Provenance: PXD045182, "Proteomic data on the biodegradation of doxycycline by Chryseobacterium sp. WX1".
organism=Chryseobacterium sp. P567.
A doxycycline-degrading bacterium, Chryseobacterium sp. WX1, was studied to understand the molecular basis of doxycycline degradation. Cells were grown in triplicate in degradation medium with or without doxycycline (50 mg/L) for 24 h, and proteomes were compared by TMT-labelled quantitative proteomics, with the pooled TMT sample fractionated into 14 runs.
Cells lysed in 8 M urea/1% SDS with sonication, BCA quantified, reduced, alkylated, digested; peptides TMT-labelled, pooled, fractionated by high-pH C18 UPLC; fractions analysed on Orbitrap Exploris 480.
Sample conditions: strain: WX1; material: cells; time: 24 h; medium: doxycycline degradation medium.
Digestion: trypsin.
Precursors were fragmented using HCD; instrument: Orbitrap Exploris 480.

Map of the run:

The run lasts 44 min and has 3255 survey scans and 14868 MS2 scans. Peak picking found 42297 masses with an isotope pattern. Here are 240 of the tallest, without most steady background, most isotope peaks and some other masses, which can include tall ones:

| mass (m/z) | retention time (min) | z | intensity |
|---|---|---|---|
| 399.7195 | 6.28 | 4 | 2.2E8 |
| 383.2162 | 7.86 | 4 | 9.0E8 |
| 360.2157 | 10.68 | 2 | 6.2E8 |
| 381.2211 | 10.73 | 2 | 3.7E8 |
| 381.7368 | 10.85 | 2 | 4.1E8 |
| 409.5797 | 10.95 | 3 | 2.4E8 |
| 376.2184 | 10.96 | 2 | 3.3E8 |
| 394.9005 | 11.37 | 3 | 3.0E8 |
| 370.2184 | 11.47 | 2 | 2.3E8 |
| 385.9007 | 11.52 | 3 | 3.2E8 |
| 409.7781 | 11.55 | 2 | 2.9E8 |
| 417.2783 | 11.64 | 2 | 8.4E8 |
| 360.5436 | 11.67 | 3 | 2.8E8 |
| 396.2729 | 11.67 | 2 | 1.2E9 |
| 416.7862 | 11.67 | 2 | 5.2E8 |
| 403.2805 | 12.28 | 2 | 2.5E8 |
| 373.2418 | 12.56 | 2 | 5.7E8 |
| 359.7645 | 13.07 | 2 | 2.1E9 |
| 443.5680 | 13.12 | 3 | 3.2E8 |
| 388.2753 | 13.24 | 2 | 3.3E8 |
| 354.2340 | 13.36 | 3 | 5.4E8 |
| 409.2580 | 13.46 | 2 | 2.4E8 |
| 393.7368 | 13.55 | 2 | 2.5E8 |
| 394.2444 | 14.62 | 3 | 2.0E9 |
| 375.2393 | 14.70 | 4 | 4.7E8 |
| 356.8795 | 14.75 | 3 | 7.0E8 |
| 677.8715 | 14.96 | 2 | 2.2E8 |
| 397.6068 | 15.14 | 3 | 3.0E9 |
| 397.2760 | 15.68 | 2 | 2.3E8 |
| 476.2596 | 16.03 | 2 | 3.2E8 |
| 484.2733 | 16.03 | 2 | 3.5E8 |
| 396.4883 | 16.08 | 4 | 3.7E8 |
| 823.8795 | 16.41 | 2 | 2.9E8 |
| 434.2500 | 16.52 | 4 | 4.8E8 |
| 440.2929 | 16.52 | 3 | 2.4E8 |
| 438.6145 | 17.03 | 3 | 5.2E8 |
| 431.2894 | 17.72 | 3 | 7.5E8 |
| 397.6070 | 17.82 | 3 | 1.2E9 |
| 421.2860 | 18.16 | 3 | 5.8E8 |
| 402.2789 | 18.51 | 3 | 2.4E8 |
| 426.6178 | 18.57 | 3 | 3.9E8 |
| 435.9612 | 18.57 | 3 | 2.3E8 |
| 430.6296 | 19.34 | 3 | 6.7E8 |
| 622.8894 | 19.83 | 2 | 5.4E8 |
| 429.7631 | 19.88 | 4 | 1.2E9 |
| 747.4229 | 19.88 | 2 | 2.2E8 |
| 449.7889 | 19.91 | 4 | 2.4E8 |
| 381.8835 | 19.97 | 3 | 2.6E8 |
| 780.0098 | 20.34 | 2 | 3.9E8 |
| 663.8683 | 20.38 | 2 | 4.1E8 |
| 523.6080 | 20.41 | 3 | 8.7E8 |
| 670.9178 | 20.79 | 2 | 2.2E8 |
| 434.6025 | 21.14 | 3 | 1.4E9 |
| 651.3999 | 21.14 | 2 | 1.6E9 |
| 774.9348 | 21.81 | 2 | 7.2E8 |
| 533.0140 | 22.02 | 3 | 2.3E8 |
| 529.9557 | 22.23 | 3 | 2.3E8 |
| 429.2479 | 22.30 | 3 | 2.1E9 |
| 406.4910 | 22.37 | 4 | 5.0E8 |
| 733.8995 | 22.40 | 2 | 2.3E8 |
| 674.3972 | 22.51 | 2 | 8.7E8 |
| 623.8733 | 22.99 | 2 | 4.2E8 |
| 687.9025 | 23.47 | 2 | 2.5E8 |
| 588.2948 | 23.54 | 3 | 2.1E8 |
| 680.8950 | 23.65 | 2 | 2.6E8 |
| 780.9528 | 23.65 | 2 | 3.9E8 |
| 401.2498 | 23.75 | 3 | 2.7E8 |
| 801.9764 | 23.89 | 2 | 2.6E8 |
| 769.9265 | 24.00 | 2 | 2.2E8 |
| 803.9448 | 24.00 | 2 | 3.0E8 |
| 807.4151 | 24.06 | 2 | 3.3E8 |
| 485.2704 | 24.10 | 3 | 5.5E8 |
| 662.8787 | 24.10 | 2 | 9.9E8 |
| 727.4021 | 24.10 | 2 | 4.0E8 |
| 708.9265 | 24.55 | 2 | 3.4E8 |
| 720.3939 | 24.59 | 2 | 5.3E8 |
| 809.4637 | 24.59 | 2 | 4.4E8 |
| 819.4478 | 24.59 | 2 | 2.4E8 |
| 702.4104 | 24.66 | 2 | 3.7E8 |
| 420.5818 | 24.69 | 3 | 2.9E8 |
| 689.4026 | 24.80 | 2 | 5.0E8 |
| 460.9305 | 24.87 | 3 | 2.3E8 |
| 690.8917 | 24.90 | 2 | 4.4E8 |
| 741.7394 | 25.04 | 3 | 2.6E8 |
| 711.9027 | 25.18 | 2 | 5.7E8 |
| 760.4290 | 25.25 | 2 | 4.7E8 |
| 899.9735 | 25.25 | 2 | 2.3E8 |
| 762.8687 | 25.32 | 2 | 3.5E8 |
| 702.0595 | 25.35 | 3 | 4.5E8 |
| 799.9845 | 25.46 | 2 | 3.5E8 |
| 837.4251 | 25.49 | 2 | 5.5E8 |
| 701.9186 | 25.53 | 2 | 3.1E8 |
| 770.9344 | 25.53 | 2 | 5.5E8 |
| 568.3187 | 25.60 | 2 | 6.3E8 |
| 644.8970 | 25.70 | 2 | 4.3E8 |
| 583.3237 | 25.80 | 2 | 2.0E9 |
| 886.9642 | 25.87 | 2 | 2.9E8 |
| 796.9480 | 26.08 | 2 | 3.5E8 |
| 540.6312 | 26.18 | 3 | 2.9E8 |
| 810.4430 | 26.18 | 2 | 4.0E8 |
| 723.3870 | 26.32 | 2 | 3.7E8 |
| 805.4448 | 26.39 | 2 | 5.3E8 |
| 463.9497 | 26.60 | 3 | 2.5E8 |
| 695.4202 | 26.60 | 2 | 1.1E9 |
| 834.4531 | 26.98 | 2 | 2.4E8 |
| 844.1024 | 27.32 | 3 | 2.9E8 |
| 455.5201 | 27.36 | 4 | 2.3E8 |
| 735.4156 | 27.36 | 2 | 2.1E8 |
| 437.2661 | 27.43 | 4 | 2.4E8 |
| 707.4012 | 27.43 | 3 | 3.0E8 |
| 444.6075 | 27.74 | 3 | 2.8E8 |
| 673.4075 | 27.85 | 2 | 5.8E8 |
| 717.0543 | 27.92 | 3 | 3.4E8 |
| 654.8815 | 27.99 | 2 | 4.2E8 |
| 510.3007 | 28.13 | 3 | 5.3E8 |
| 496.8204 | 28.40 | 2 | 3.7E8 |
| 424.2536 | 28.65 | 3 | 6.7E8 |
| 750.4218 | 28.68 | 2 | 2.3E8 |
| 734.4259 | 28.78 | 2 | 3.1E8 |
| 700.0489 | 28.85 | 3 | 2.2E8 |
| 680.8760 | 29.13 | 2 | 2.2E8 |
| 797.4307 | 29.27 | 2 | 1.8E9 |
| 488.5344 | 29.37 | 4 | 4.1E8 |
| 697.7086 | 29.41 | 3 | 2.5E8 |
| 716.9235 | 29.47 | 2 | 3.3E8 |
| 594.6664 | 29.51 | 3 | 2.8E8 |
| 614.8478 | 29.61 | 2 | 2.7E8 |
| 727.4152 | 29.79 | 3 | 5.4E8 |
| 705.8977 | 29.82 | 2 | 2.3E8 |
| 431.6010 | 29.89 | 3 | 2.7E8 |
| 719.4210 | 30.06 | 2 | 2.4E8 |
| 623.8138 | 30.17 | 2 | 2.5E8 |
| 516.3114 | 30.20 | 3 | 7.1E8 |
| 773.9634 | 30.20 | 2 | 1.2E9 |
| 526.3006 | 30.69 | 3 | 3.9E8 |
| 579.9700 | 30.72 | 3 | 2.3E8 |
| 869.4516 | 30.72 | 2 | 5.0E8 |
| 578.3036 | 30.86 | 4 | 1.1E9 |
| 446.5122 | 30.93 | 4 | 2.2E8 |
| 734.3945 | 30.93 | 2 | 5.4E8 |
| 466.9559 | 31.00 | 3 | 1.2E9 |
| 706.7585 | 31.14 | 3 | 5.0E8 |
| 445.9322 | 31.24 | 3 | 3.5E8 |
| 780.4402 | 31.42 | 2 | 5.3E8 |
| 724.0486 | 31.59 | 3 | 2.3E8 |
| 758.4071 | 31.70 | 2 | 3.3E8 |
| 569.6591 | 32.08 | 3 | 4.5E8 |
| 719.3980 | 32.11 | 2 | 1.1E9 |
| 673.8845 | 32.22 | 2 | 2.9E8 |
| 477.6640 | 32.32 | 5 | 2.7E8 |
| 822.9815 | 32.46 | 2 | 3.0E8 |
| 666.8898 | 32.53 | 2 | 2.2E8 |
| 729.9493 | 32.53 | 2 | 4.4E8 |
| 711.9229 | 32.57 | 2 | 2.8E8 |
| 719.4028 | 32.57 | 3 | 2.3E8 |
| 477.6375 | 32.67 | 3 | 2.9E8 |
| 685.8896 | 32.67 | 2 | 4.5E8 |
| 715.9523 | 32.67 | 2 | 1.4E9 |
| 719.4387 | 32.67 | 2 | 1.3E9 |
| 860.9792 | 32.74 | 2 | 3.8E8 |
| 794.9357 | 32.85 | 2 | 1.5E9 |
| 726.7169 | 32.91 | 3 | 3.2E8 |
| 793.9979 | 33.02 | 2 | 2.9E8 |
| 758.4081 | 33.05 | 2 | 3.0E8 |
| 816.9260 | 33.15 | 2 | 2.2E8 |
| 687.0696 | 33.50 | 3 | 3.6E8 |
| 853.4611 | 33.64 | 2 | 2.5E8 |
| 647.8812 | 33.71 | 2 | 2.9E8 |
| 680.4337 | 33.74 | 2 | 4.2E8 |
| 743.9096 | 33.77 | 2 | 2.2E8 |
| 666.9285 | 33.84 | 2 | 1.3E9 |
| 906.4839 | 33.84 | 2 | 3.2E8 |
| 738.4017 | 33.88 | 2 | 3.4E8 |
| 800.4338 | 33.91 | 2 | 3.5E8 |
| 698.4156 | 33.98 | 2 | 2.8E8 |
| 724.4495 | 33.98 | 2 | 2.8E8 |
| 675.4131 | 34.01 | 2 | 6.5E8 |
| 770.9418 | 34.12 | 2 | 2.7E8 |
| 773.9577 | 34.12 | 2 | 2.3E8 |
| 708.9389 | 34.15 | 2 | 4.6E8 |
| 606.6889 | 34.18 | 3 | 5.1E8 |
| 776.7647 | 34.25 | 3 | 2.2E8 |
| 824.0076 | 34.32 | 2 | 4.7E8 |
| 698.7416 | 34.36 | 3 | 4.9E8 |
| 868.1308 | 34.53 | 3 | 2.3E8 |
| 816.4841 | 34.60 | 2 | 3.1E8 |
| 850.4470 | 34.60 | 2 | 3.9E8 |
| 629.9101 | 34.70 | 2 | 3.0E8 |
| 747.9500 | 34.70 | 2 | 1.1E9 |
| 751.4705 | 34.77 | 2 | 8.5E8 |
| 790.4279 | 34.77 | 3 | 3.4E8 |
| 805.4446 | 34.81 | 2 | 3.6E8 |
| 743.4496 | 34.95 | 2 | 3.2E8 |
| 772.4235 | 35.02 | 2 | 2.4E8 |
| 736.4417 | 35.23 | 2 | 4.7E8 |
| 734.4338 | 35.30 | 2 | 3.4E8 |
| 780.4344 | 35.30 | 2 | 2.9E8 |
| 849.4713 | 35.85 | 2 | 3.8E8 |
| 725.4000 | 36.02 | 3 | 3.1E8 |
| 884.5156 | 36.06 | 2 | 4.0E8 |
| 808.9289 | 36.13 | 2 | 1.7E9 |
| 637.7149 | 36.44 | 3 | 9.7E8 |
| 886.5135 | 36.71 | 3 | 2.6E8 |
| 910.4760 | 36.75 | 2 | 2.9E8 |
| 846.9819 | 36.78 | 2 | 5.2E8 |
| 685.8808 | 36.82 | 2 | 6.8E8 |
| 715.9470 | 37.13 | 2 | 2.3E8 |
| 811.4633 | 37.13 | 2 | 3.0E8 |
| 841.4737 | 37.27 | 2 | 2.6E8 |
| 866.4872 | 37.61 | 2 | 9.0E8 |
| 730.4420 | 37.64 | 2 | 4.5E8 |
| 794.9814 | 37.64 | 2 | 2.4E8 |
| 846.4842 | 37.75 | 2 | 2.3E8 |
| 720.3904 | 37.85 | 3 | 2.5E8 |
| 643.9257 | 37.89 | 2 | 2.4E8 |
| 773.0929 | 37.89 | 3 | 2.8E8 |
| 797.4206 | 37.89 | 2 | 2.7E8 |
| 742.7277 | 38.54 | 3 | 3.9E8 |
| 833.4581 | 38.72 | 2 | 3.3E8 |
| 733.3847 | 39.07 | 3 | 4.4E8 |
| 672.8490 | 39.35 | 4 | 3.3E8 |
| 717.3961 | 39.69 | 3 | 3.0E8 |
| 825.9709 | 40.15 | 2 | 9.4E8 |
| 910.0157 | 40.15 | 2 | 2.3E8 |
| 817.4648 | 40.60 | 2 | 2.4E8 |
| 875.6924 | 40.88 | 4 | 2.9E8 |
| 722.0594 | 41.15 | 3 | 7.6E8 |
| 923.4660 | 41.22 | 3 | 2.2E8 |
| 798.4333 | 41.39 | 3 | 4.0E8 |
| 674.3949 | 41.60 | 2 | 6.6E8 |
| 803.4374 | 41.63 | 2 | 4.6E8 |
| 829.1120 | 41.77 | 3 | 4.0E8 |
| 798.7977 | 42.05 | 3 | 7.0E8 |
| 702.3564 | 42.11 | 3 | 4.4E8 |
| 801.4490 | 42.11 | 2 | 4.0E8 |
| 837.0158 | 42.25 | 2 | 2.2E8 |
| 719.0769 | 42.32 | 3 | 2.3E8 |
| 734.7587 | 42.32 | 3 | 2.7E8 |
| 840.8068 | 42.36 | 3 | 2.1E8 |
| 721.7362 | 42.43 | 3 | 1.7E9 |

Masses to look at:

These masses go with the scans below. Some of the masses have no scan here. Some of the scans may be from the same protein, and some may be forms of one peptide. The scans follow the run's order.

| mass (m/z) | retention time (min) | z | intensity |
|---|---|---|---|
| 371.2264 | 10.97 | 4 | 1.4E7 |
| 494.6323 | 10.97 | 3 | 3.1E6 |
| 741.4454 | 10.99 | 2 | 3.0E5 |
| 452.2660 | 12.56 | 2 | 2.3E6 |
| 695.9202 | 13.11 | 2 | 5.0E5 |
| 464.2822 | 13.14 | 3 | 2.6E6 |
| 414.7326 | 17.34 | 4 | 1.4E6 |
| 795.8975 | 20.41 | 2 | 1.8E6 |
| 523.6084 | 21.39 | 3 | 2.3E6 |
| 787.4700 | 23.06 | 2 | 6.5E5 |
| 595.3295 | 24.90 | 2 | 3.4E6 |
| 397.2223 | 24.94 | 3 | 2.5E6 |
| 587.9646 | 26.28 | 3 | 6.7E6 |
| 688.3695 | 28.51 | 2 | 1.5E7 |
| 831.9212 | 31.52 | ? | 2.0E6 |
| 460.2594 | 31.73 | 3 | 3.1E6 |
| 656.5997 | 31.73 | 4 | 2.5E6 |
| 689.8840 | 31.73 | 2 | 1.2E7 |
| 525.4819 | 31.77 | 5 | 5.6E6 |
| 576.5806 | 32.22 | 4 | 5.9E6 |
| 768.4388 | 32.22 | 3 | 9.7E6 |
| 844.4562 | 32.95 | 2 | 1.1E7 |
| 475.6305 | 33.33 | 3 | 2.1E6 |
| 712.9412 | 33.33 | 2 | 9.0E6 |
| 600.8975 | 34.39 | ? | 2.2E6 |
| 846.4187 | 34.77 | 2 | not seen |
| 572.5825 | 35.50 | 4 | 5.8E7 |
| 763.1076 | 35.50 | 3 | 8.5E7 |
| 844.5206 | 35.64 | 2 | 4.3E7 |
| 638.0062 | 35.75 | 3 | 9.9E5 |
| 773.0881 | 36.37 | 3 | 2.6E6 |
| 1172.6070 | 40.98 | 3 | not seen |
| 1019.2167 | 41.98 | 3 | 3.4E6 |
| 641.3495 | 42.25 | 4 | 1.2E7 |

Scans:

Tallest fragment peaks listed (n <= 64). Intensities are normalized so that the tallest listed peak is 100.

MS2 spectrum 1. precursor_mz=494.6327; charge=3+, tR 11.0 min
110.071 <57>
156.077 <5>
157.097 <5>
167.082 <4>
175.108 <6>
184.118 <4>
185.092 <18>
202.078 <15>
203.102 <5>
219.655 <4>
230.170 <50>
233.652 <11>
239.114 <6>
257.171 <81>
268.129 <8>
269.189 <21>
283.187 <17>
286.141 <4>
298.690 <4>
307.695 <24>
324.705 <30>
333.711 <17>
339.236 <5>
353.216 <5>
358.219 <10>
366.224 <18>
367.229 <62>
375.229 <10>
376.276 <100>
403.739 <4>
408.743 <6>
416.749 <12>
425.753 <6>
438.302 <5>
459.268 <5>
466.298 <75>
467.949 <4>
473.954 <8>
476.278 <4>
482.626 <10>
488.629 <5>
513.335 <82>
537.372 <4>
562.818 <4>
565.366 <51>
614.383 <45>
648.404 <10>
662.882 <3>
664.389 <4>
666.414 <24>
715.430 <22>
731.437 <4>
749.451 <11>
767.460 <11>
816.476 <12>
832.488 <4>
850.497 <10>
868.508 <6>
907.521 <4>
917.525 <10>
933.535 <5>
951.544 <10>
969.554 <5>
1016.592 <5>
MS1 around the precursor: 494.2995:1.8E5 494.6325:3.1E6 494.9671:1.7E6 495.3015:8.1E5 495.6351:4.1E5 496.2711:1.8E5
Peak labels:
immonium H 110.071
internal-TT-CO 175.108
b1^2 184.118
internal-TT-H2O 185.092
internal-TT 203.102
tag ion 230.170
b2^2 233.652
internal-TH 239.114
y2^2 257.171
b3^2 283.187
y3-H2O^2 298.690
y3^2 307.695
b4-H2O^2 324.705
b4^2 333.711
a1 339.236
y4^2 358.219
b1 367.229
b5-H2O^2 375.229
y1 376.276
y5^2 408.743
b6-H2O^2 425.753
a2 438.302
y6^2 459.268
b2 466.298
b7-H2O^2 476.278
precursor-H2O^3 488.629
y2 513.335
a3 537.372
b3 565.366
y3 614.383
b4-H2O 648.404
b4 666.414
y4 715.430
b5-H2O 749.451
b5 767.460
y5 816.476
b6-H2O 850.497
b6 868.508
y6 917.525
b7-H2O 951.544
b7 969.554
y7 1016.592
Peptide call: [TMT6plex]-HVVTTTTHK[TMT6plex]
Estimated confidence: 99%
Source protein: Serine hydroxymethyltransferase (glyA, A0A411DJR3, Chryseobacterium indologenes)

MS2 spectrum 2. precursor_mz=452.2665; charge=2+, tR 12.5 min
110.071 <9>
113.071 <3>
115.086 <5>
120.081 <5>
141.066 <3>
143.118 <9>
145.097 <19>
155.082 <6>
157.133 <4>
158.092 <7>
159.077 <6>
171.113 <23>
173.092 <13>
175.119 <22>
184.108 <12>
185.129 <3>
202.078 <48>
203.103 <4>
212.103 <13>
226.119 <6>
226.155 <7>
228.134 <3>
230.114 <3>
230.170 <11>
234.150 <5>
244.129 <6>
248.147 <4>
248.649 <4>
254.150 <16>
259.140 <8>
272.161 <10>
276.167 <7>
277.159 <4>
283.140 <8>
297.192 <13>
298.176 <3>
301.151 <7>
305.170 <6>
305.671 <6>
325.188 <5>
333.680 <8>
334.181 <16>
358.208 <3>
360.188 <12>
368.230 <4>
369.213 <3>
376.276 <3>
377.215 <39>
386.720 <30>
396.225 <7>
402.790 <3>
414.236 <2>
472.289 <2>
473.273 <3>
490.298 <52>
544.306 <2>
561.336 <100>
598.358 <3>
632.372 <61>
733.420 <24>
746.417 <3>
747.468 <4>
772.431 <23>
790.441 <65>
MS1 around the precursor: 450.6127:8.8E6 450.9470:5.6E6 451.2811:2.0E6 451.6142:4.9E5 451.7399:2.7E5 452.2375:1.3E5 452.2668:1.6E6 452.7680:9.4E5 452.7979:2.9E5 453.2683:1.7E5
Peak labels:
internal-GT-H2O 141.066
a2 143.118
internal-TA-CO 145.097
internal-TA-H2O 155.082
internal-AI-CO 157.133
y1-NH3 158.092
internal-GT 159.077
b2 171.113
internal-TA 173.092
y1 175.119
internal-AI 185.129
internal-TT 203.103
internal-GTA-H2O 212.103
internal-TAA-H2O 226.119
internal-GTA 230.114
internal-TAA 244.129
b3-H2O 254.150
y2-NH3 259.140
b3 272.161
y2 276.167
internal-GTAA 301.151
b4-H2O 325.188
y7-H2O^2 358.208
y3-NH3 360.188
y3 377.215
y8-H2O^2 386.720
b5-H2O 396.225
b5 414.236
y4-H2O 472.289
y4-NH3 473.273
y4 490.298
y5-NH3 544.306
y5 561.336
y6 632.372
y7 733.420
y8-H2O 772.431
y8 790.441
Peptide call: LGTAAITTR
Estimated confidence: 99%
Source protein: Serine hydroxymethyltransferase (glyA, A0A411DJR3, Chryseobacterium indologenes)

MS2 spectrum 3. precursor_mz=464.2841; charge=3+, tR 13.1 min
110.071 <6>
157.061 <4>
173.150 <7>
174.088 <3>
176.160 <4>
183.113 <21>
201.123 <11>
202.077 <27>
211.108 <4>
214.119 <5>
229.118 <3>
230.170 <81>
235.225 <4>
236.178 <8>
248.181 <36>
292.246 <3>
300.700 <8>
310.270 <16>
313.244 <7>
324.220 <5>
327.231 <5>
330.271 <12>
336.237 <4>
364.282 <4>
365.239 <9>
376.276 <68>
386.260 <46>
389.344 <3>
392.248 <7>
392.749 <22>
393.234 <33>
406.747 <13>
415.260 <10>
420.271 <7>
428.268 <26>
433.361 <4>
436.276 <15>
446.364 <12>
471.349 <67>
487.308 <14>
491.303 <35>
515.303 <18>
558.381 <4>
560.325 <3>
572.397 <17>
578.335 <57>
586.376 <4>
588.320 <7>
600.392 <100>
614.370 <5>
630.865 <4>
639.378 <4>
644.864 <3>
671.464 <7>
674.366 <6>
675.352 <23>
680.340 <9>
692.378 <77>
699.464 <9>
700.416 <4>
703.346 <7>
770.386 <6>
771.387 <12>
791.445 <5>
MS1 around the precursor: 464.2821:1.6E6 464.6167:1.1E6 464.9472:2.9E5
Peak labels:
internal-EV-CO 201.123
internal-EV-H2O 211.108
internal-VN 214.119
internal-EV 229.118
tag ion 230.170
b2^2 236.178
b3^2 300.700
y1 376.276
b2 471.349
internal-K[TMT6plex]E 487.308
y2 491.303
y3-H2O 560.325
a3 572.397
y3 578.335
internal-K[TMT6plex]EV 586.376
b3 600.392
y7-NH3^2 630.865
y7^2 639.378
a4 671.464
y4-H2O 674.366
y4-NH3 675.352
y4 692.378
b4 699.464
internal-K[TMT6plex]EVN 700.416
y5 791.445
Peptide call: LK[TMT6plex]EVNSDK[TMT6plex]
Estimated confidence: 90%
Source protein: Uncharacterized protein (EU348_03080, A0A411DII8, Chryseobacterium indologenes)

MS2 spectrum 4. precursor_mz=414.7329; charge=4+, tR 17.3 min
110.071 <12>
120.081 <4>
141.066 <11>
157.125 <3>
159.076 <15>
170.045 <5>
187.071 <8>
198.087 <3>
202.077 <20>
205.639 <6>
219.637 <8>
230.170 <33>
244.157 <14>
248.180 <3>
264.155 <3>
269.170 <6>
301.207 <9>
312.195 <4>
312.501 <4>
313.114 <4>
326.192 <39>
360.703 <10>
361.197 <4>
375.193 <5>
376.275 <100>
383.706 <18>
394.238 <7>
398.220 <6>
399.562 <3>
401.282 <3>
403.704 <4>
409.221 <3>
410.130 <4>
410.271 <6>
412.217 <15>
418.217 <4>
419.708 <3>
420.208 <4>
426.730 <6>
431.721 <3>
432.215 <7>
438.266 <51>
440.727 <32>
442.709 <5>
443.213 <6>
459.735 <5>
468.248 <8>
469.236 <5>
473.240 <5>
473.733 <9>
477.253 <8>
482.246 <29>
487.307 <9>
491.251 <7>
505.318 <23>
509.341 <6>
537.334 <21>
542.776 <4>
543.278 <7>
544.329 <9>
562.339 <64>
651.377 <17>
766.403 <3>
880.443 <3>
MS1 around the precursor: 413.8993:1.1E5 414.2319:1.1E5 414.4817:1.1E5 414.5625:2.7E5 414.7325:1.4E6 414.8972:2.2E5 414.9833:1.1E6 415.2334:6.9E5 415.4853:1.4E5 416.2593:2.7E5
Peak labels:
immonium H 110.071
internal-GT-H2O 141.066
internal-GT 159.076
internal-GE 187.071
b2^2 219.637
tag ion 230.170
y2-H2O^2 244.157
b3^2 269.170
b1 301.207
b4^2 326.192
b5-NH3^2 375.193
y1 376.275
b5^2 383.706
b6-NH3^2 403.704
a2 410.271
b6^2 412.217
b7-H2O^2 431.721
b7-NH3^2 432.215
b2 438.266
b7^2 440.727
b8-H2O^2 482.246
y2-H2O 487.307
b8^2 491.251
y2 505.318
a3 509.341
b3 537.334
y3-H2O 544.329
y3 562.339
b4 651.377
b5 766.403
b7 880.443
Peptide call: [TMT6plex]-AHVNN[Deamidated]GGTLGEK[TMT6plex]
Estimated confidence: 99%
Source protein: Fumarate hydratase class II (fumC, A0A411DP64, Chryseobacterium indologenes)

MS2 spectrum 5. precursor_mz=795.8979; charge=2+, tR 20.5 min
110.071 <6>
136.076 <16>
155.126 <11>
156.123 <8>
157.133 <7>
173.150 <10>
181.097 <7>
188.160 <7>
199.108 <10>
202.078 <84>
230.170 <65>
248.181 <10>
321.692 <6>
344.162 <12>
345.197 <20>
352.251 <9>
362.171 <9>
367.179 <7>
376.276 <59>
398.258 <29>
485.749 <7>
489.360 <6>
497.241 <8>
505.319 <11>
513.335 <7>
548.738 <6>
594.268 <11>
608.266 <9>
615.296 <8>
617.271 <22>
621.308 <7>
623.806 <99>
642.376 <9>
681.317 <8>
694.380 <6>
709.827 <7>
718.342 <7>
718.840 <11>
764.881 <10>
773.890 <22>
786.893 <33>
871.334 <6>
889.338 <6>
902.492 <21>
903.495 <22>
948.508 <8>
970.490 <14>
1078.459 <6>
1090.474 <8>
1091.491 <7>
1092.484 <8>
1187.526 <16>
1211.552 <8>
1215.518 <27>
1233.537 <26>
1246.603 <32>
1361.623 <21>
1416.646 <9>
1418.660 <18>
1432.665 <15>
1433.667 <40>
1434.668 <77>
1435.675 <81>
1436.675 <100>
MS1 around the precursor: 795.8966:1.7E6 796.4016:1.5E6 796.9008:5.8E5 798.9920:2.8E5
Peak labels: none made
Peptide call: none found

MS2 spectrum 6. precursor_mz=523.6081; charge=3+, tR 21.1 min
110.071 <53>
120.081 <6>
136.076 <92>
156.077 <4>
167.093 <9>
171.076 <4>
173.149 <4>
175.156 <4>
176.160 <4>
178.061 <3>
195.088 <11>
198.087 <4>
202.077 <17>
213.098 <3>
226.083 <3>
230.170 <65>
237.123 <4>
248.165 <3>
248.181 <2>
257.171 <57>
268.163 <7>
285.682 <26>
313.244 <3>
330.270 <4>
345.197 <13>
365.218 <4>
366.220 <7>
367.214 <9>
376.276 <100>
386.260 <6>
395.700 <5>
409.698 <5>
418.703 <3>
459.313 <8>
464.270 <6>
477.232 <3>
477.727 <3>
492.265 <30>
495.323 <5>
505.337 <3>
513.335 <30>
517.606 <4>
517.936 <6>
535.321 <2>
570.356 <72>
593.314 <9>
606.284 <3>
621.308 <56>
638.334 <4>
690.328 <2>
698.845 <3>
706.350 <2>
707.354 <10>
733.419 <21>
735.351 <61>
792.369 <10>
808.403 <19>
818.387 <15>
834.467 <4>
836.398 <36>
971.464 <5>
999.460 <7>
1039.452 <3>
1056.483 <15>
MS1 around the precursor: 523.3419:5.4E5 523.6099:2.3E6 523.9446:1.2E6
Peak labels:
immonium H 110.071
immonium F 120.081
immonium Y 136.076
internal-GH-CO 167.093
internal-GH 195.088
tag ion 230.170
y2^2 257.171
y3^2 285.682
b1 345.197
y4^2 367.214
y1 376.276
a2 464.270
b2 492.265
y2-H2O 495.323
y2 513.335
precursor-H2O^3 517.606
precursor-NH3^3 517.936
y3 570.356
a3 593.314
b3 621.308
a4 707.354
y4 733.419
b4 735.351
a5 808.403
b5-H2O 818.387
y5 834.467
b5 836.398
a6 971.464
b6 999.460
b7-NH3 1039.452
b7 1056.483
Peptide call: [TMT6plex]-DFENTYGHK[TMT6plex]
Estimated confidence: 99%
Source protein: Serine hydroxymethyltransferase (glyA, A0A411DJR3, Chryseobacterium indologenes)

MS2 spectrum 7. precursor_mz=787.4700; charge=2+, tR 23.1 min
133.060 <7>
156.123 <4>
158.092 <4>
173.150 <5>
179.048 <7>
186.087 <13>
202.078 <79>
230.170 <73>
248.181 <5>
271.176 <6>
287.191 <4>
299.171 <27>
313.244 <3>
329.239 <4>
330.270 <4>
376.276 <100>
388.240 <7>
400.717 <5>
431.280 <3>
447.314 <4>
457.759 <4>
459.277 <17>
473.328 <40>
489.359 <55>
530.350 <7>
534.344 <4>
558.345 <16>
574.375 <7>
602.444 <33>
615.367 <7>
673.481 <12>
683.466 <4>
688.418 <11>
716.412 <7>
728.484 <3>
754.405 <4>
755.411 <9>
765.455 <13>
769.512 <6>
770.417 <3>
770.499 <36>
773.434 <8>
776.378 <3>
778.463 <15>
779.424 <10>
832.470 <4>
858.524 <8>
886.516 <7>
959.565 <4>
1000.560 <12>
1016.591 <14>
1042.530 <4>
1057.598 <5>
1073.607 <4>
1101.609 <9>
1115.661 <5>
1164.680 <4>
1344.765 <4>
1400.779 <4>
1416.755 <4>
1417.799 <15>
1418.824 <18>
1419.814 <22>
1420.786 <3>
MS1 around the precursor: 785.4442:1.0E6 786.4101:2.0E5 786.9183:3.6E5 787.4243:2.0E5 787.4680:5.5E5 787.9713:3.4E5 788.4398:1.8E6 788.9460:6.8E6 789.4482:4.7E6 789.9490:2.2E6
Peak labels:
tag ion 230.170
b1 287.191
y1 376.276
b2 388.240
a3 431.280
b3 459.277
y2 473.328
a4 530.350
b4 558.345
y3 574.375
b5 615.367
y4 688.418
b6 716.412
b7 773.434
precursor-H2O^2 778.463
y6 858.524
b8 886.516
y7 959.565
b9 1000.560
y8 1016.591
a10 1073.607
b10 1101.609
y9 1115.661
Peptide call: [TMT6plex]-GTAVGTGLNTPK[TMT6plex]
Estimated confidence: 99%
Source protein: Fumarate hydratase class II (fumC, A0A411DP64, Chryseobacterium indologenes)

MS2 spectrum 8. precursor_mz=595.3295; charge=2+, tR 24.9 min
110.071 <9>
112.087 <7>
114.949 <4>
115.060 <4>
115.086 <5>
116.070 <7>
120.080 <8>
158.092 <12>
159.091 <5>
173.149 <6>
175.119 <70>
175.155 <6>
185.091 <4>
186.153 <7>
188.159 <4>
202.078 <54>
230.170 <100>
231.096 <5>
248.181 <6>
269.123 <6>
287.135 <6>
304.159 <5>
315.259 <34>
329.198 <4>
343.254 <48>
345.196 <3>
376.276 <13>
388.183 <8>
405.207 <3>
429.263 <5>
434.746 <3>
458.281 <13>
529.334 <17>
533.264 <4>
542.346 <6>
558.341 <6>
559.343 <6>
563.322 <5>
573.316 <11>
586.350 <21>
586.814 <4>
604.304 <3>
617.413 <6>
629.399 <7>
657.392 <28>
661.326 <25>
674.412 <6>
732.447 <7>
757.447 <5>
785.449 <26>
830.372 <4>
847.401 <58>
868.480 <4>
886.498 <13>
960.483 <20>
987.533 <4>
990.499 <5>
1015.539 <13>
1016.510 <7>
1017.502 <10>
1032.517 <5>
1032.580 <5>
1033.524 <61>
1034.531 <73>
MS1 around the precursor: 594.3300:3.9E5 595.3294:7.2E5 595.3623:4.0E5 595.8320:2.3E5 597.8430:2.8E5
Peak labels:
immonium R-NH3 112.087
y1-NH3 158.092
immonium W 159.091
y1 175.119
tag ion 230.170
internal-TE 231.096
y2-NH3 287.135
y2 304.159
a1 315.259
b1 343.254
y3-NH3 388.183
y3 405.207
b2 529.334
y4 533.264
b3 586.350
precursor-NH3^2 586.814
y5 604.304
a4 629.399
b4 657.392
y6 661.326
b5 785.449
y7-NH3 830.372
y7 847.401
b6-H2O 868.480
b6 886.498
b7 1015.539
Peptide call: [TMT6plex]-LWGAQTER
Estimated confidence: 99%
Source protein: Fumarate hydratase class II (fumC, A0A411DP64, Chryseobacterium indologenes)

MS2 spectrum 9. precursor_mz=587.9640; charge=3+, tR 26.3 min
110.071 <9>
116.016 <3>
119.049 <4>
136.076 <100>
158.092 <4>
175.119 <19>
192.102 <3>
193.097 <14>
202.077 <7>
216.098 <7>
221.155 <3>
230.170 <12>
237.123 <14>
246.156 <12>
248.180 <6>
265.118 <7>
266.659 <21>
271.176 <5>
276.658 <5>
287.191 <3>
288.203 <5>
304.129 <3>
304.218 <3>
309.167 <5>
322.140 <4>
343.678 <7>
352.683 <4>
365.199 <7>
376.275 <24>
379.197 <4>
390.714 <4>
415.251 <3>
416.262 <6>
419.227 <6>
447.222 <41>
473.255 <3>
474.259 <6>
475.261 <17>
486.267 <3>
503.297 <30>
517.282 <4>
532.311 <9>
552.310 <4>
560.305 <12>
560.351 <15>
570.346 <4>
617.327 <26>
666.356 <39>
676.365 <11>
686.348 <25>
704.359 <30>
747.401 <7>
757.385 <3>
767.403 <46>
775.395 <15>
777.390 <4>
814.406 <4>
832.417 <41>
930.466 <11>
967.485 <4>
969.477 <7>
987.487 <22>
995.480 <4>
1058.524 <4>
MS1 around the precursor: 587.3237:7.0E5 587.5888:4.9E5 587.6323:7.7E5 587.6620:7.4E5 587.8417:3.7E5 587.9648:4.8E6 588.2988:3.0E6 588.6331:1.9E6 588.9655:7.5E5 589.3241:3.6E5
Peak labels:
immonium Y 136.076
y1-NH3 158.092
y1 175.119
internal-SQ 216.098
tag ion 230.170
internal-YT-CO 237.123
internal-YT 265.118
y2-NH3 271.176
b1 287.191
y2 288.203
internal-GYT-H2O 304.129
internal-GYT 322.140
y3 416.262
a2 419.227
b2 447.222
y4-NH3 486.267
y4 503.297
a3 532.311
b3 560.305
b4 617.327
y5 666.356
a5 676.365
b5-H2O 686.348
b5 704.359
a6 747.401
b6-H2O 757.385
y6 767.403
b6 775.395
b7-H2O 814.406
b7 832.417
y7 930.466
a8 967.485
y8-H2O 969.477
y8 987.487
b8 995.480
y9 1058.524
Peptide call: [TMT6plex]-GC[Carbamidomethyl]IGSAGYTYSQLR
Estimated confidence: 99%
Source protein: Uncharacterized protein (EU348_03080, A0A411DII8, Chryseobacterium indologenes)

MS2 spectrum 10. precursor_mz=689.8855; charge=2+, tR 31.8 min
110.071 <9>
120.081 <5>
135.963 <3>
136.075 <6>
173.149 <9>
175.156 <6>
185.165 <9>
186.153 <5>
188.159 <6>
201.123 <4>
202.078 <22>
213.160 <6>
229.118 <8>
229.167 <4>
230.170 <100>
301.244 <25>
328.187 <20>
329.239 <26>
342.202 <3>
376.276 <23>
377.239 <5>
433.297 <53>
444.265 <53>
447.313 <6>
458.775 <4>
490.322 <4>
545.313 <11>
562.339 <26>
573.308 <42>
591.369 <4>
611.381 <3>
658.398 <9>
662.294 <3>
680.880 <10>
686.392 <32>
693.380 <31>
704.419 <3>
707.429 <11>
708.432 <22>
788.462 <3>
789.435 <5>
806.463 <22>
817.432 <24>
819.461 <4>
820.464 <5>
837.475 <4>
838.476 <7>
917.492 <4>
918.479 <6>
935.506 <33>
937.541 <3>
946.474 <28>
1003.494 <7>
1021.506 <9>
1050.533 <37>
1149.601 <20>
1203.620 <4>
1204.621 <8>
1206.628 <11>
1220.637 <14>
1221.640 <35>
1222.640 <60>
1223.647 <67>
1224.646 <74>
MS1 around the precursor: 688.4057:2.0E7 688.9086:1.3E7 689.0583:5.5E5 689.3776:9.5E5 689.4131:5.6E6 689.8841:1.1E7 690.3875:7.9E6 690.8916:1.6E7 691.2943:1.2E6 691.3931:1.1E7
Peak labels:
tag ion 230.170
a1 301.244
b1 329.239
y1 376.276
y2 433.297
b2 444.265
a3 545.313
y3 562.339
b3 573.308
a4 658.398
precursor-H2O^2 680.880
b4 686.392
y4 693.380
y5-NH3 789.435
y5 806.463
b5 817.432
y6-H2O 917.492
y6-NH3 918.479
y6 935.506
b6 946.474
b7 1003.494
y7 1050.533
Peptide call: [TMT6plex]-VN[Deamidated]ELMEGK[TMT6plex]
Estimated confidence: 99%
Source protein: Serine hydroxymethyltransferase (glyA, A0A411DJR3, Chryseobacterium indologenes)

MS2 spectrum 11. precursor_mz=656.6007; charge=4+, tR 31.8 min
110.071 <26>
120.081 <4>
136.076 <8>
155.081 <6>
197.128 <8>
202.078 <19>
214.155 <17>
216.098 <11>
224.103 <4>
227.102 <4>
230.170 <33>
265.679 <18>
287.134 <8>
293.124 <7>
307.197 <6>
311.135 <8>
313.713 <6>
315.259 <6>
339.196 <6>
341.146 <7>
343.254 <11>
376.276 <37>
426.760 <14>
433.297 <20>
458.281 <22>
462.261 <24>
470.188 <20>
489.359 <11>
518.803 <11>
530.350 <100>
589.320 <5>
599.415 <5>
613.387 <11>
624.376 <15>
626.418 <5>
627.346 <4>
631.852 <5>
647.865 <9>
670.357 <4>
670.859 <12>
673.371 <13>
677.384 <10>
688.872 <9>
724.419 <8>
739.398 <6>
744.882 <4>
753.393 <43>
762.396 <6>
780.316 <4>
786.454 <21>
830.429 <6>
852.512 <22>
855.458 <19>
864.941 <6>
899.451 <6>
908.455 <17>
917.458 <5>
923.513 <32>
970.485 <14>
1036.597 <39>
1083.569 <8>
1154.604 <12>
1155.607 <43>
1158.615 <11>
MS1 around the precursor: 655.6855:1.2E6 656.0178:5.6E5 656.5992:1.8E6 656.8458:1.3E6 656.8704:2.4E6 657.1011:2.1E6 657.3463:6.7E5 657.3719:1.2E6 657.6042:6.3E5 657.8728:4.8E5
Peak labels:
immonium H 110.071
internal-PG 155.081
internal-PE 227.102
tag ion 230.170
y3^2 265.679
y4-CH4SO^2 307.197
y4^2 339.196
internal-PEN 341.146
y1 376.276
y2 433.297
b7^2 462.261
internal-PENE 470.188
b8^2 518.803
y3 530.350
y4-CH4SO 613.387
b10^2 631.852
b5 673.371
y4 677.384
b11^2 688.872
b12-NH3^2 744.882
b12^2 753.393
b6 786.454
b14^2 830.429
b15-H2O^2 864.941
b16-H2O^2 908.455
b16^2 917.458
b7 923.513
b8 1036.597
Peptide call: [TMT6plex]-SGIGEIHIPENEPGSSIM[Oxidation]PGK[TMT6plex]
Estimated confidence: 99%
Source protein: Fumarate hydratase class II (fumC, A0A411DP64, Chryseobacterium indologenes)

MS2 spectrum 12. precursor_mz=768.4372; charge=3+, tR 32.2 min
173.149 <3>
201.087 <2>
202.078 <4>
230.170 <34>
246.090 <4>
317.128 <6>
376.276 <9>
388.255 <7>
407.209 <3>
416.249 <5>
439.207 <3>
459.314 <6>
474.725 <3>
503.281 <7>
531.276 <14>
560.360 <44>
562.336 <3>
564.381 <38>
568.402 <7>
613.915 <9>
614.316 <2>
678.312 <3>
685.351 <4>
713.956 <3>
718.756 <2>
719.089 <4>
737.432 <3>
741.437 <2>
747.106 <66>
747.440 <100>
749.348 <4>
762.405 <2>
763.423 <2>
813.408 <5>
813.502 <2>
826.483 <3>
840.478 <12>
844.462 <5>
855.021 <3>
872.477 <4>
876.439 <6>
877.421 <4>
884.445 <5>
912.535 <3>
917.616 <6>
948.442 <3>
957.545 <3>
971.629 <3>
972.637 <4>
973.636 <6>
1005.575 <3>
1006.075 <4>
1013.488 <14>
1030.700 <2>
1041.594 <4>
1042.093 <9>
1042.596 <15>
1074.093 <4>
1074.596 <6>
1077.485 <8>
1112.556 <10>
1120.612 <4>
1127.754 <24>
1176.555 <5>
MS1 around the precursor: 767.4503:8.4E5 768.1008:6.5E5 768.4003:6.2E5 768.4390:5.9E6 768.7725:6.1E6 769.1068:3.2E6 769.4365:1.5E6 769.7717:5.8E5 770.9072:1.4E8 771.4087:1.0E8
Peak labels:
tag ion 230.170
y1 376.276
a1 388.255
b1 416.249
y4^2 459.314
a2 503.281
b2 531.276
y3 560.360
y6^2 564.381
internal-PLK[TMT6plex] 568.402
y7^2 613.915
b3-CH4SO 614.316
b3 678.312
b4-CH4SO 685.351
y9^2 713.956
precursor-CH4SO^3 747.106
precursor-CH4SO^3 iso1 747.440
b4 749.348
b5-CH4SO 813.408
y11^2 813.502
b11^2 872.477
b6-CH4SO 884.445
y4 917.616
b6 948.442
b7-CH4SO 1013.488
y5 1030.700
b7 1077.485
b8-CH4SO 1112.556
y6 1127.754
b8 1176.555
Peptide call: [TMT6plex]-WDM[Oxidation]AQAEVPLK[TMT6plex]PSK[TMT6plex]
Estimated confidence: 99%
Source protein: DUF2911 domain-containing protein (EU348_07165, A0A411DKR6, Chryseobacterium indologenes)

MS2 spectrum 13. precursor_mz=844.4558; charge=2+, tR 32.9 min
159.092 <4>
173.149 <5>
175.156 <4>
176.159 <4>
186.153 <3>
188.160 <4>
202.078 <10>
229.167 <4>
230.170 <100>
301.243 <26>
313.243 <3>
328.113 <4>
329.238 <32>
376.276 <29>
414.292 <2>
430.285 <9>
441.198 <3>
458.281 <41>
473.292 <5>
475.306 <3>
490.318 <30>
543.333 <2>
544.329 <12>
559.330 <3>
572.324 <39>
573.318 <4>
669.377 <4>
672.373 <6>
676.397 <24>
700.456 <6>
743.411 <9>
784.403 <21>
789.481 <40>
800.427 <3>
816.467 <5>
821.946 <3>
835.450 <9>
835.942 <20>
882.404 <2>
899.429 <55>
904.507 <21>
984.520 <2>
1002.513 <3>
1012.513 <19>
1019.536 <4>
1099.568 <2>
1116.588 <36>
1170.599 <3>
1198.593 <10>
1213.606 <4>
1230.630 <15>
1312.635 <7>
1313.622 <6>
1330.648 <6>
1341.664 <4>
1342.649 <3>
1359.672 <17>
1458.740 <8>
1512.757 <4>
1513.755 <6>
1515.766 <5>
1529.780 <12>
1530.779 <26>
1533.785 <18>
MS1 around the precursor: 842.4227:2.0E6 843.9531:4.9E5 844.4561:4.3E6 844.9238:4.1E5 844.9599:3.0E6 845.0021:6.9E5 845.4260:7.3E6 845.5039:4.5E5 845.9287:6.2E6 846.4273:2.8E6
Peak labels:
immonium W 159.092
tag ion 230.170
a1 301.243
internal-PDD 328.113
b1 329.238
y1 376.276
a2 430.285
internal-PDDL 441.198
b2 458.281
y2-NH3 473.292
y2 490.318
a3 544.329
b3 572.324
b4 669.377
y3 676.397
b5 784.403
y4 789.481
precursor-H2O^2 835.450
precursor-NH3^2 835.942
b6-NH3 882.404
b6 899.429
y5 904.507
a7 984.520
y6-NH3 1002.513
b7 1012.513
y6 1019.536
y7-NH3 1099.568
y7 1116.588
a8 1170.599
b8 1198.593
y8-NH3 1213.606
y8 1230.630
b9 1312.635
y9-H2O 1341.664
y9-NH3 1342.649
y9 1359.672
Peptide call: [TMT6plex]-VENPDDLWNK[TMT6plex]
Estimated confidence: 99%
Source protein: ATP-grasp domain-containing protein (EU348_07500, A0A411DL99, Chryseobacterium indologenes)

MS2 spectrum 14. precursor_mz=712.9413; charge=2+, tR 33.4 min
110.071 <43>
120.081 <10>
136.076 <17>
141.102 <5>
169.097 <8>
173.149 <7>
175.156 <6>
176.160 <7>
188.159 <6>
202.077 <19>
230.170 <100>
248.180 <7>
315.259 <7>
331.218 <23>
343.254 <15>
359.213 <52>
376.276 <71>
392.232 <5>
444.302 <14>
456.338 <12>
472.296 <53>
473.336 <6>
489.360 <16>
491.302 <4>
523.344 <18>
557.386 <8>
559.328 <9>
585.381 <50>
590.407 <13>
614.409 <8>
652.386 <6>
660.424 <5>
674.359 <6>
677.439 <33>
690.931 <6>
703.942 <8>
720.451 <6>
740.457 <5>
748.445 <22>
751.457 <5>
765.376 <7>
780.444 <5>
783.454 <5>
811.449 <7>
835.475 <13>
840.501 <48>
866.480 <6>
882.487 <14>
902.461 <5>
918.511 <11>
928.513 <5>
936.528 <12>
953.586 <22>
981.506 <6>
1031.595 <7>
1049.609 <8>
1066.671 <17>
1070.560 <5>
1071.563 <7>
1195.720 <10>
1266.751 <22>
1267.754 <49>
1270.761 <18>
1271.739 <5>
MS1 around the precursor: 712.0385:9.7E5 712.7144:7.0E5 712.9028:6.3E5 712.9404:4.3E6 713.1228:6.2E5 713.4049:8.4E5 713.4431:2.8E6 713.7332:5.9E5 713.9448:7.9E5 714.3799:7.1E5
Peak labels:
immonium Y 136.076
tag ion 230.170
a1 331.218
b1 359.213
y1 376.276
a2 444.302
b2 472.296
y2 489.360
a3 557.386
b3 585.381
y3 590.407
y4 677.439
precursor-H2O^2 703.942
a4 720.451
b4 748.445
b5 835.475
y5 840.501
b6-H2O 918.511
b6 936.528
y6 953.586
b7-H2O 1031.595
b7 1049.609
y7 1066.671
Peptide call: [TMT6plex]-ELIYSTIK[TMT6plex]
Estimated confidence: 99%
Source protein: histidine kinase (EU348_02260, A0A411DI52, Chryseobacterium indologenes)

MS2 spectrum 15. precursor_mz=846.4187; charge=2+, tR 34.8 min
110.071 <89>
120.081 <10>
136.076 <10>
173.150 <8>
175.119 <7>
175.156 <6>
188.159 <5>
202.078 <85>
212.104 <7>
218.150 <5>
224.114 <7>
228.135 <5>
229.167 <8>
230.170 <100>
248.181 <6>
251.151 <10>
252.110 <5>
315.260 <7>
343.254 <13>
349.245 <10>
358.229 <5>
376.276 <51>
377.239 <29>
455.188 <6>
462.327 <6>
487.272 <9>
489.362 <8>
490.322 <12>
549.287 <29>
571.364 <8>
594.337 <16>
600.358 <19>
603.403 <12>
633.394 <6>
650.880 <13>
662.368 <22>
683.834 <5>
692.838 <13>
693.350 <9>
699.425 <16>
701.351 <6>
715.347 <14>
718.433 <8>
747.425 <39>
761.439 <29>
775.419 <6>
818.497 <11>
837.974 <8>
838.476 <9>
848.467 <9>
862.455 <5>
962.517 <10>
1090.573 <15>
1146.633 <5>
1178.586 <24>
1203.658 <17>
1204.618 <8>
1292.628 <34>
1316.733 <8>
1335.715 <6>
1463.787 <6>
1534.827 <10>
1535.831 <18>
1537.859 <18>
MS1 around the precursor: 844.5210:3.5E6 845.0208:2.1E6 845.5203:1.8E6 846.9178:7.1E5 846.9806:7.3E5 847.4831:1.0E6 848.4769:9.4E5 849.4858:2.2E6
Peak labels:
immonium H 110.071
immonium F 120.081
tag ion 230.170
b3 549.287
b4 662.368
b12^2 715.347
b5 761.439
b6 848.467
b8 962.517
b10 1178.586
b11 1292.628
Peptide call: [TMT6plex]-GFDIVSGGTDNHLM
Estimated confidence: 95%
Source protein: Serine hydroxymethyltransferase (glyA, A0A411DJR3, Chryseobacterium indologenes)

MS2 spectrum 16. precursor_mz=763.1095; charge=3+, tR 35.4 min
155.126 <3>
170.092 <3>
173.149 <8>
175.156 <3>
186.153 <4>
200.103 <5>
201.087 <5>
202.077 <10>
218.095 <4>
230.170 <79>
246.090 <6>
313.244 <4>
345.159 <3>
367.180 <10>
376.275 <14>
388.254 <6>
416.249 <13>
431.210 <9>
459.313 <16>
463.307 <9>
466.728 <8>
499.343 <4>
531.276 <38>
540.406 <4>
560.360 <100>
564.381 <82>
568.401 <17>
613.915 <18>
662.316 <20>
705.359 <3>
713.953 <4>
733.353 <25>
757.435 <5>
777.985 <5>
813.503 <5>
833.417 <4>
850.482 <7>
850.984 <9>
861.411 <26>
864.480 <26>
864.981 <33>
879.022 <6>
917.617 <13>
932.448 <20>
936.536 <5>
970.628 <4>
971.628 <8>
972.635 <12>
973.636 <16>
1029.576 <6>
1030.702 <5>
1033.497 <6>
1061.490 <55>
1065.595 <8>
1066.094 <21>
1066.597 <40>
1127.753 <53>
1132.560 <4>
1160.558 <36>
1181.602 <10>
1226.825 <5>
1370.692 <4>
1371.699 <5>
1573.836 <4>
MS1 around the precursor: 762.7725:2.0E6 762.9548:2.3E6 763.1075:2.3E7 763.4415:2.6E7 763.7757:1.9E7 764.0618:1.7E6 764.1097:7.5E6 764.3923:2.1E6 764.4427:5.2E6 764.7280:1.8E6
Against scan 12, the neutral mass is about 15.98 Da lighter. Recurring here: scan 12's y4, y4^2, y5, y6, y6^2, y7^2, y9^2 and y11^2. Shifted by that mass: scan 12's b3 to 662.316, b4 to 733.353, b6 to 932.448, b7 to 1061.490, b8 to 1160.558.
Peak labels:
internal-AQ 200.103
internal-AE 201.087
tag ion 230.170
y1 376.275
a1 388.254
b1 416.249
y4^2 459.313
y2 463.307
b2 531.276
y3 560.360
y6^2 564.381
internal-PLK[TMT6plex] 568.401
y7^2 613.915
b3 662.316
a4 705.359
y9^2 713.953
b4 733.353
precursor-NH3^3 757.435
y10^2 777.985
y11^2 813.503
a5 833.417
b5 861.411
b11^2 864.480
b11^2 iso1 864.981
y12^2 879.022
y4 917.617
b6 932.448
y13^2 936.536
y5 1030.702
a7 1033.497
b7 1061.490
y6 1127.753
a8 1132.560
b8 1160.558
y7 1226.825
b10 1370.692
b10 iso1 1371.699
Peptide call: [TMT6plex]-WDMAQAEVPLK[TMT6plex]PSK[TMT6plex]
Estimated confidence: 99%
Source protein: DUF2911 domain-containing protein (EU348_07165, A0A411DKR6, Chryseobacterium indologenes)

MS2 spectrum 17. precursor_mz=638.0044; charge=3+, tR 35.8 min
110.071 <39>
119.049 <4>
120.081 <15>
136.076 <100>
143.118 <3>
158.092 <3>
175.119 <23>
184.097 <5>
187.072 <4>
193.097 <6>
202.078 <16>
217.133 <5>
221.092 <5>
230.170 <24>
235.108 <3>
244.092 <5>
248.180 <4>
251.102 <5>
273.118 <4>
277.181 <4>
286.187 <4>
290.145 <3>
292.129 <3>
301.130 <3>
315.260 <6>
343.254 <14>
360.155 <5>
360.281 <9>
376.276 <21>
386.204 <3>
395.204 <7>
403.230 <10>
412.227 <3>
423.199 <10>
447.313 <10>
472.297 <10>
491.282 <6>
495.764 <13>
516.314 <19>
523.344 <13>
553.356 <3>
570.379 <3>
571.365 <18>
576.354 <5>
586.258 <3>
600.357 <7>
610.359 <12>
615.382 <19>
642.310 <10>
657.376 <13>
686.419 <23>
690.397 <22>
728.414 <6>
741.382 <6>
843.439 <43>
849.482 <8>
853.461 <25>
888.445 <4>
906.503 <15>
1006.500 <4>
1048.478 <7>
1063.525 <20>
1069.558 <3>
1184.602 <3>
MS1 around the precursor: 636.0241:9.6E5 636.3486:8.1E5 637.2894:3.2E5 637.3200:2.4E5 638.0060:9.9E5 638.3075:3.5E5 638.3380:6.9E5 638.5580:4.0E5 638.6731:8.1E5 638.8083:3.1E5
Peak labels:
immonium Y 136.076
y1-NH3 158.092
y1 175.119
internal-AD 187.072
internal-YG-CO 193.097
internal-YG 221.092
tag ion 230.170
internal-YA 235.108
internal-GAD 244.092
y2-NH3 273.118
y2 290.145
internal-GYA 292.129
a1 315.260
b1 343.254
y3-NH3 386.204
y3 403.230
b2 472.297
y4 516.314
b3 600.357
y5 615.382
b4 657.376
y6 686.419
b5 728.414
b6 843.439
y7 849.482
y8 906.503
b7 1006.500
b8 1063.525
y9 1069.558
y10 1184.602
Peptide call: [TMT6plex]-LEQGADYGYAVIIDR
Estimated confidence: 99%
Source protein: ATP-grasp domain-containing protein (EU348_07500, A0A411DL99, Chryseobacterium indologenes)

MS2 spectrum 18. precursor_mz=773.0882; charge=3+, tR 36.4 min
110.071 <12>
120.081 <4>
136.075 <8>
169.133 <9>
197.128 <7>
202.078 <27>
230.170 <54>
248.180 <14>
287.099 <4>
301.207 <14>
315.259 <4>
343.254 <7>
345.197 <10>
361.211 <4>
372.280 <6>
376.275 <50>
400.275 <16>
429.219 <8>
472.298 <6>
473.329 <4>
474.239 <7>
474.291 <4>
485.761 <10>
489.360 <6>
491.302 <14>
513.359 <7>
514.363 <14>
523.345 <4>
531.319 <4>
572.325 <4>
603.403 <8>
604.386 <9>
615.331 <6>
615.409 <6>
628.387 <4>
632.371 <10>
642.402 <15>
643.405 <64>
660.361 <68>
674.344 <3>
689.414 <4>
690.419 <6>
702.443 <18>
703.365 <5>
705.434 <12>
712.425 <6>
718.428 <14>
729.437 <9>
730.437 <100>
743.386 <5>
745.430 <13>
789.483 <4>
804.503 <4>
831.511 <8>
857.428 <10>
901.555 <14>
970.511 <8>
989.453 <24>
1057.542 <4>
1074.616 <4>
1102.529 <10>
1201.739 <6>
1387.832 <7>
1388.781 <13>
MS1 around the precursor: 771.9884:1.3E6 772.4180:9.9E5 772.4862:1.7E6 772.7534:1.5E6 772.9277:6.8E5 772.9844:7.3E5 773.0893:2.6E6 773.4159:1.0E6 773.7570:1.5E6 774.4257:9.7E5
Peak labels:
tag ion 230.170
y1 376.275
y2 491.302
b3 572.325
y3 604.386
b4 703.365
y4 705.434
y5 804.503
y6 901.555
b8 989.453
b9 1102.529
Peptide call: [TMT6plex]-VNEMGGGDIIAEPVTIDK[TMT6plex] selected as M+1
Estimated confidence: 99%
Source protein: ATP-grasp domain-containing protein (EU348_07500, A0A411DL99, Chryseobacterium indologenes)

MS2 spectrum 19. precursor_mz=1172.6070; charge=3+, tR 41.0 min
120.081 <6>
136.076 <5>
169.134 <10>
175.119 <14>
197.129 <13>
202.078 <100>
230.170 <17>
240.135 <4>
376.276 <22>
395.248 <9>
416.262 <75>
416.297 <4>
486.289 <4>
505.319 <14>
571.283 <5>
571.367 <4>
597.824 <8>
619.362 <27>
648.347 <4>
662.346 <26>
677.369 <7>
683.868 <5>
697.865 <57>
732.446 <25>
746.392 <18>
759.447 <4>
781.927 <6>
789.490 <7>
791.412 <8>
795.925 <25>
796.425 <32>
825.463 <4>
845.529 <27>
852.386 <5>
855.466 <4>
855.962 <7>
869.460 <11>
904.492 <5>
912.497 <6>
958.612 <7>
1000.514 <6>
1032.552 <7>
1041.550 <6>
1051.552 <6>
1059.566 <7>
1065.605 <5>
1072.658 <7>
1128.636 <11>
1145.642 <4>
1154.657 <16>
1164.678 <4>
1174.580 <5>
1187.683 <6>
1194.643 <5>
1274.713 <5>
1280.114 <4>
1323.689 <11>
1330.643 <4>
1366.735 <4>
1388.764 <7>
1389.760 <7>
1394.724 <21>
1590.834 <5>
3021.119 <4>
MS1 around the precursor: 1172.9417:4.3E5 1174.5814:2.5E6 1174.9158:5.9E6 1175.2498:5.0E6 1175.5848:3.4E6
Peak labels:
immonium F 120.081
internal-PV-CO 169.134
internal-PV 197.129
tag ion 230.170
y1 376.276
b3^2 395.248
y2 505.319
b6^2 597.824
y3 619.362
b7^2 662.346
b8^2 697.865
y4 732.446
b9^2 746.392
b3 789.490
b10^2 795.925
b10^2 iso1 796.425
y5 845.529
b11^2 869.460
y6 958.612
b5 1065.605
y7 1072.658
y8 1187.683
b6 1194.643
y9 1274.713
b7 1323.689
a8 1366.735
y10 1388.764
y10 iso1 1389.760
b8 1394.724
b10 1590.834
Peptide call: [TMT6plex]-SK[TMT6plex]DFEEEAPVFFNENSDNILLNEK[TMT6plex]
Estimated confidence: 99%
Source protein: histidine kinase (EU348_02260, A0A411DI52, Chryseobacterium indologenes)

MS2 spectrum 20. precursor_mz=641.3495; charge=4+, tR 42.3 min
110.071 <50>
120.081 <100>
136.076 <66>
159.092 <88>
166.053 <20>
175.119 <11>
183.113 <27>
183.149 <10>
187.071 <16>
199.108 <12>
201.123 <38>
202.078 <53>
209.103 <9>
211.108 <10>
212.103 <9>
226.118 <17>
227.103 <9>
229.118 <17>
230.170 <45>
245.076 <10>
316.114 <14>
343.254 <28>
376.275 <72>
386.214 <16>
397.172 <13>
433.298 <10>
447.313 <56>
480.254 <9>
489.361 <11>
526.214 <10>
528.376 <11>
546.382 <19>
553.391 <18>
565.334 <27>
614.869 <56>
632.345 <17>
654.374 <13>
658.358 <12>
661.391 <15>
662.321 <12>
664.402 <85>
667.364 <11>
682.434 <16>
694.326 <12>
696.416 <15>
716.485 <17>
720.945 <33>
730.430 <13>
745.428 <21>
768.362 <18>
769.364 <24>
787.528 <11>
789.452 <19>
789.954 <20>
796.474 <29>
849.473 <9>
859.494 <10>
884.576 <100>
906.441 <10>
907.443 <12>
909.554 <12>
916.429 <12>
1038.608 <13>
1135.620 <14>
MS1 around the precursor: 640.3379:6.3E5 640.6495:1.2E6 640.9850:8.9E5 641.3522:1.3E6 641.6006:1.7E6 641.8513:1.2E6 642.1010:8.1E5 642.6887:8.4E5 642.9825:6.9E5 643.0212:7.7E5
Peak labels:
immonium H 110.071
immonium W 159.092
a2 201.123
b2-H2O 211.108
internal-PAG 226.118
b2 229.118
tag ion 230.170
internal-ADE 316.114
y1 376.275
b4-H2O 397.172
y2 447.313
b5-H2O 526.214
y3 546.382
y12^2 696.416
y5 716.485
y6 787.528
y13^2 789.452
y13^2 iso1 789.954
y7 884.576
Peptide call: EVADEVGATLWADIAHPAGLVAK[TMT6plex]
Estimated confidence: 90%
Source protein: Serine hydroxymethyltransferase (glyA, A0A411DJR3, Chryseobacterium indologenes)

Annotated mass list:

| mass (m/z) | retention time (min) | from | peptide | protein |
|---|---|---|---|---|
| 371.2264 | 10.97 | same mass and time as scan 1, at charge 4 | [TMT6plex]-HVVTTTTHK[TMT6plex] | glyA |
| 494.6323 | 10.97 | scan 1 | [TMT6plex]-HVVTTTTHK[TMT6plex] | glyA |
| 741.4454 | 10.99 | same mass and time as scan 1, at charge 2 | [TMT6plex]-HVVTTTTHK[TMT6plex] | glyA |
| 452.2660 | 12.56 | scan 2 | LGTAAITTR | glyA |
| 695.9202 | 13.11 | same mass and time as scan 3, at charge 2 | LK[TMT6plex]EVNSDK[TMT6plex] | Uncharacterized protein (A0A411DII8) |
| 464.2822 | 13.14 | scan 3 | LK[TMT6plex]EVNSDK[TMT6plex] | Uncharacterized protein (A0A411DII8) |
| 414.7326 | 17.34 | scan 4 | [TMT6plex]-AHVNN[Deamidated]GGTLGEK[TMT6plex] | fumC |
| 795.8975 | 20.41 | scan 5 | unassigned | - |
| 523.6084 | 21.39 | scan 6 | [TMT6plex]-DFENTYGHK[TMT6plex] | glyA |
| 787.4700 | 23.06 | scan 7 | [TMT6plex]-GTAVGTGLNTPK[TMT6plex] | fumC |
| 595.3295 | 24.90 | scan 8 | [TMT6plex]-LWGAQTER | fumC |
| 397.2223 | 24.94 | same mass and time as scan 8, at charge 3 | [TMT6plex]-LWGAQTER | fumC |
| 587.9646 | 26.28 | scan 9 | [TMT6plex]-GC[Carbamidomethyl]IGSAGYTYSQLR | Uncharacterized protein (A0A411DII8) |
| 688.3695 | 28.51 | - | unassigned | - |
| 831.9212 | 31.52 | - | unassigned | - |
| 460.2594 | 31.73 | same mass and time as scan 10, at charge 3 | [TMT6plex]-VN[Deamidated]ELMEGK[TMT6plex] | glyA |
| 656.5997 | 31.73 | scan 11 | [TMT6plex]-SGIGEIHIPENEPGSSIM[Oxidation]PGK[TMT6plex] | fumC |
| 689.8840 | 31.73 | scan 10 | [TMT6plex]-VN[Deamidated]ELMEGK[TMT6plex] | glyA |
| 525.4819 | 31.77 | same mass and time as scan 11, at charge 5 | [TMT6plex]-SGIGEIHIPENEPGSSIM[Oxidation]PGK[TMT6plex] | fumC |
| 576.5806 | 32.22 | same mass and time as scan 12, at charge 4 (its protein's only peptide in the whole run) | [TMT6plex]-WDM[Oxidation]AQAEVPLK[TMT6plex]PSK[TMT6plex] | DUF2911 domain-containing protein (A0A411DKR6) (rests on one peptide) |
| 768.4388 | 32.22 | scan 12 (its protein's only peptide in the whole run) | [TMT6plex]-WDM[Oxidation]AQAEVPLK[TMT6plex]PSK[TMT6plex] | DUF2911 domain-containing protein (A0A411DKR6) (rests on one peptide) |
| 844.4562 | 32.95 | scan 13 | [TMT6plex]-VENPDDLWNK[TMT6plex] | ATP-grasp domain-containing protein (A0A411DL99) |
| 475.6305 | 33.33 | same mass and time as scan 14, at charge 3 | [TMT6plex]-ELIYSTIK[TMT6plex] | histidine kinase (A0A411DI52) |
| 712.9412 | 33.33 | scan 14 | [TMT6plex]-ELIYSTIK[TMT6plex] | histidine kinase (A0A411DI52) |
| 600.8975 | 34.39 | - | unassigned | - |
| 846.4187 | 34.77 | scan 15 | [TMT6plex]-GFDIVSGGTDNHLM | glyA |
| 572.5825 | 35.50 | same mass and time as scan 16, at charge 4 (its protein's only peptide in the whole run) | [TMT6plex]-WDMAQAEVPLK[TMT6plex]PSK[TMT6plex] | DUF2911 domain-containing protein (A0A411DKR6) (rests on one peptide) |
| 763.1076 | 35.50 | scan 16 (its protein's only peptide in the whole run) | [TMT6plex]-WDMAQAEVPLK[TMT6plex]PSK[TMT6plex] | DUF2911 domain-containing protein (A0A411DKR6) (rests on one peptide) |
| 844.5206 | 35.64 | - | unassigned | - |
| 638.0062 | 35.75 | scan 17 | [TMT6plex]-LEQGADYGYAVIIDR | ATP-grasp domain-containing protein (A0A411DL99) |
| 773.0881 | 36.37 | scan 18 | [TMT6plex]-VNEMGGGDIIAEPVTIDK[TMT6plex] selected as M+1 | ATP-grasp domain-containing protein (A0A411DL99) |
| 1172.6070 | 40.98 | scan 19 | [TMT6plex]-SK[TMT6plex]DFEEEAPVFFNENSDNILLNEK[TMT6plex] | histidine kinase (A0A411DI52) |
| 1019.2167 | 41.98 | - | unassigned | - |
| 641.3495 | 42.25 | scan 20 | EVADEVGATLWADIAHPAGLVAK[TMT6plex] | glyA |

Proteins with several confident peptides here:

- Scans 1, 2, 6, 10, 15 and 20: 6 peptides of Serine hydroxymethyltransferase (glyA, A0A411DJR3, Chryseobacterium indologenes). These scans cover residues 178-200, 211-219, 234-242, 309-322, 367-375 and 409-416 of its 421 residues.
- Scans 3 and 9: 2 peptides of Uncharacterized protein (EU348_03080, A0A411DII8, Chryseobacterium indologenes). These scans cover residues 33-46 and 59-66 of its 136 residues.
- Scans 4, 7, 8 and 11: 4 peptides of Fumarate hydratase class II (fumC, A0A411DP64, Chryseobacterium indologenes). These scans cover residues 20-27, 114-125, 229-240 and 304-324 of its 464 residues.
- Scans 13, 17 and 18: 3 peptides of ATP-grasp domain-containing protein (EU348_07500, A0A411DL99, Chryseobacterium indologenes). These scans cover residues 23-55 and 159-168 of its 317 residues.
- Scans 14 and 19: 2 peptides of histidine kinase (EU348_02260, A0A411DI52, Chryseobacterium indologenes). These scans cover residues 56-79 and 88-95 of its 454 residues.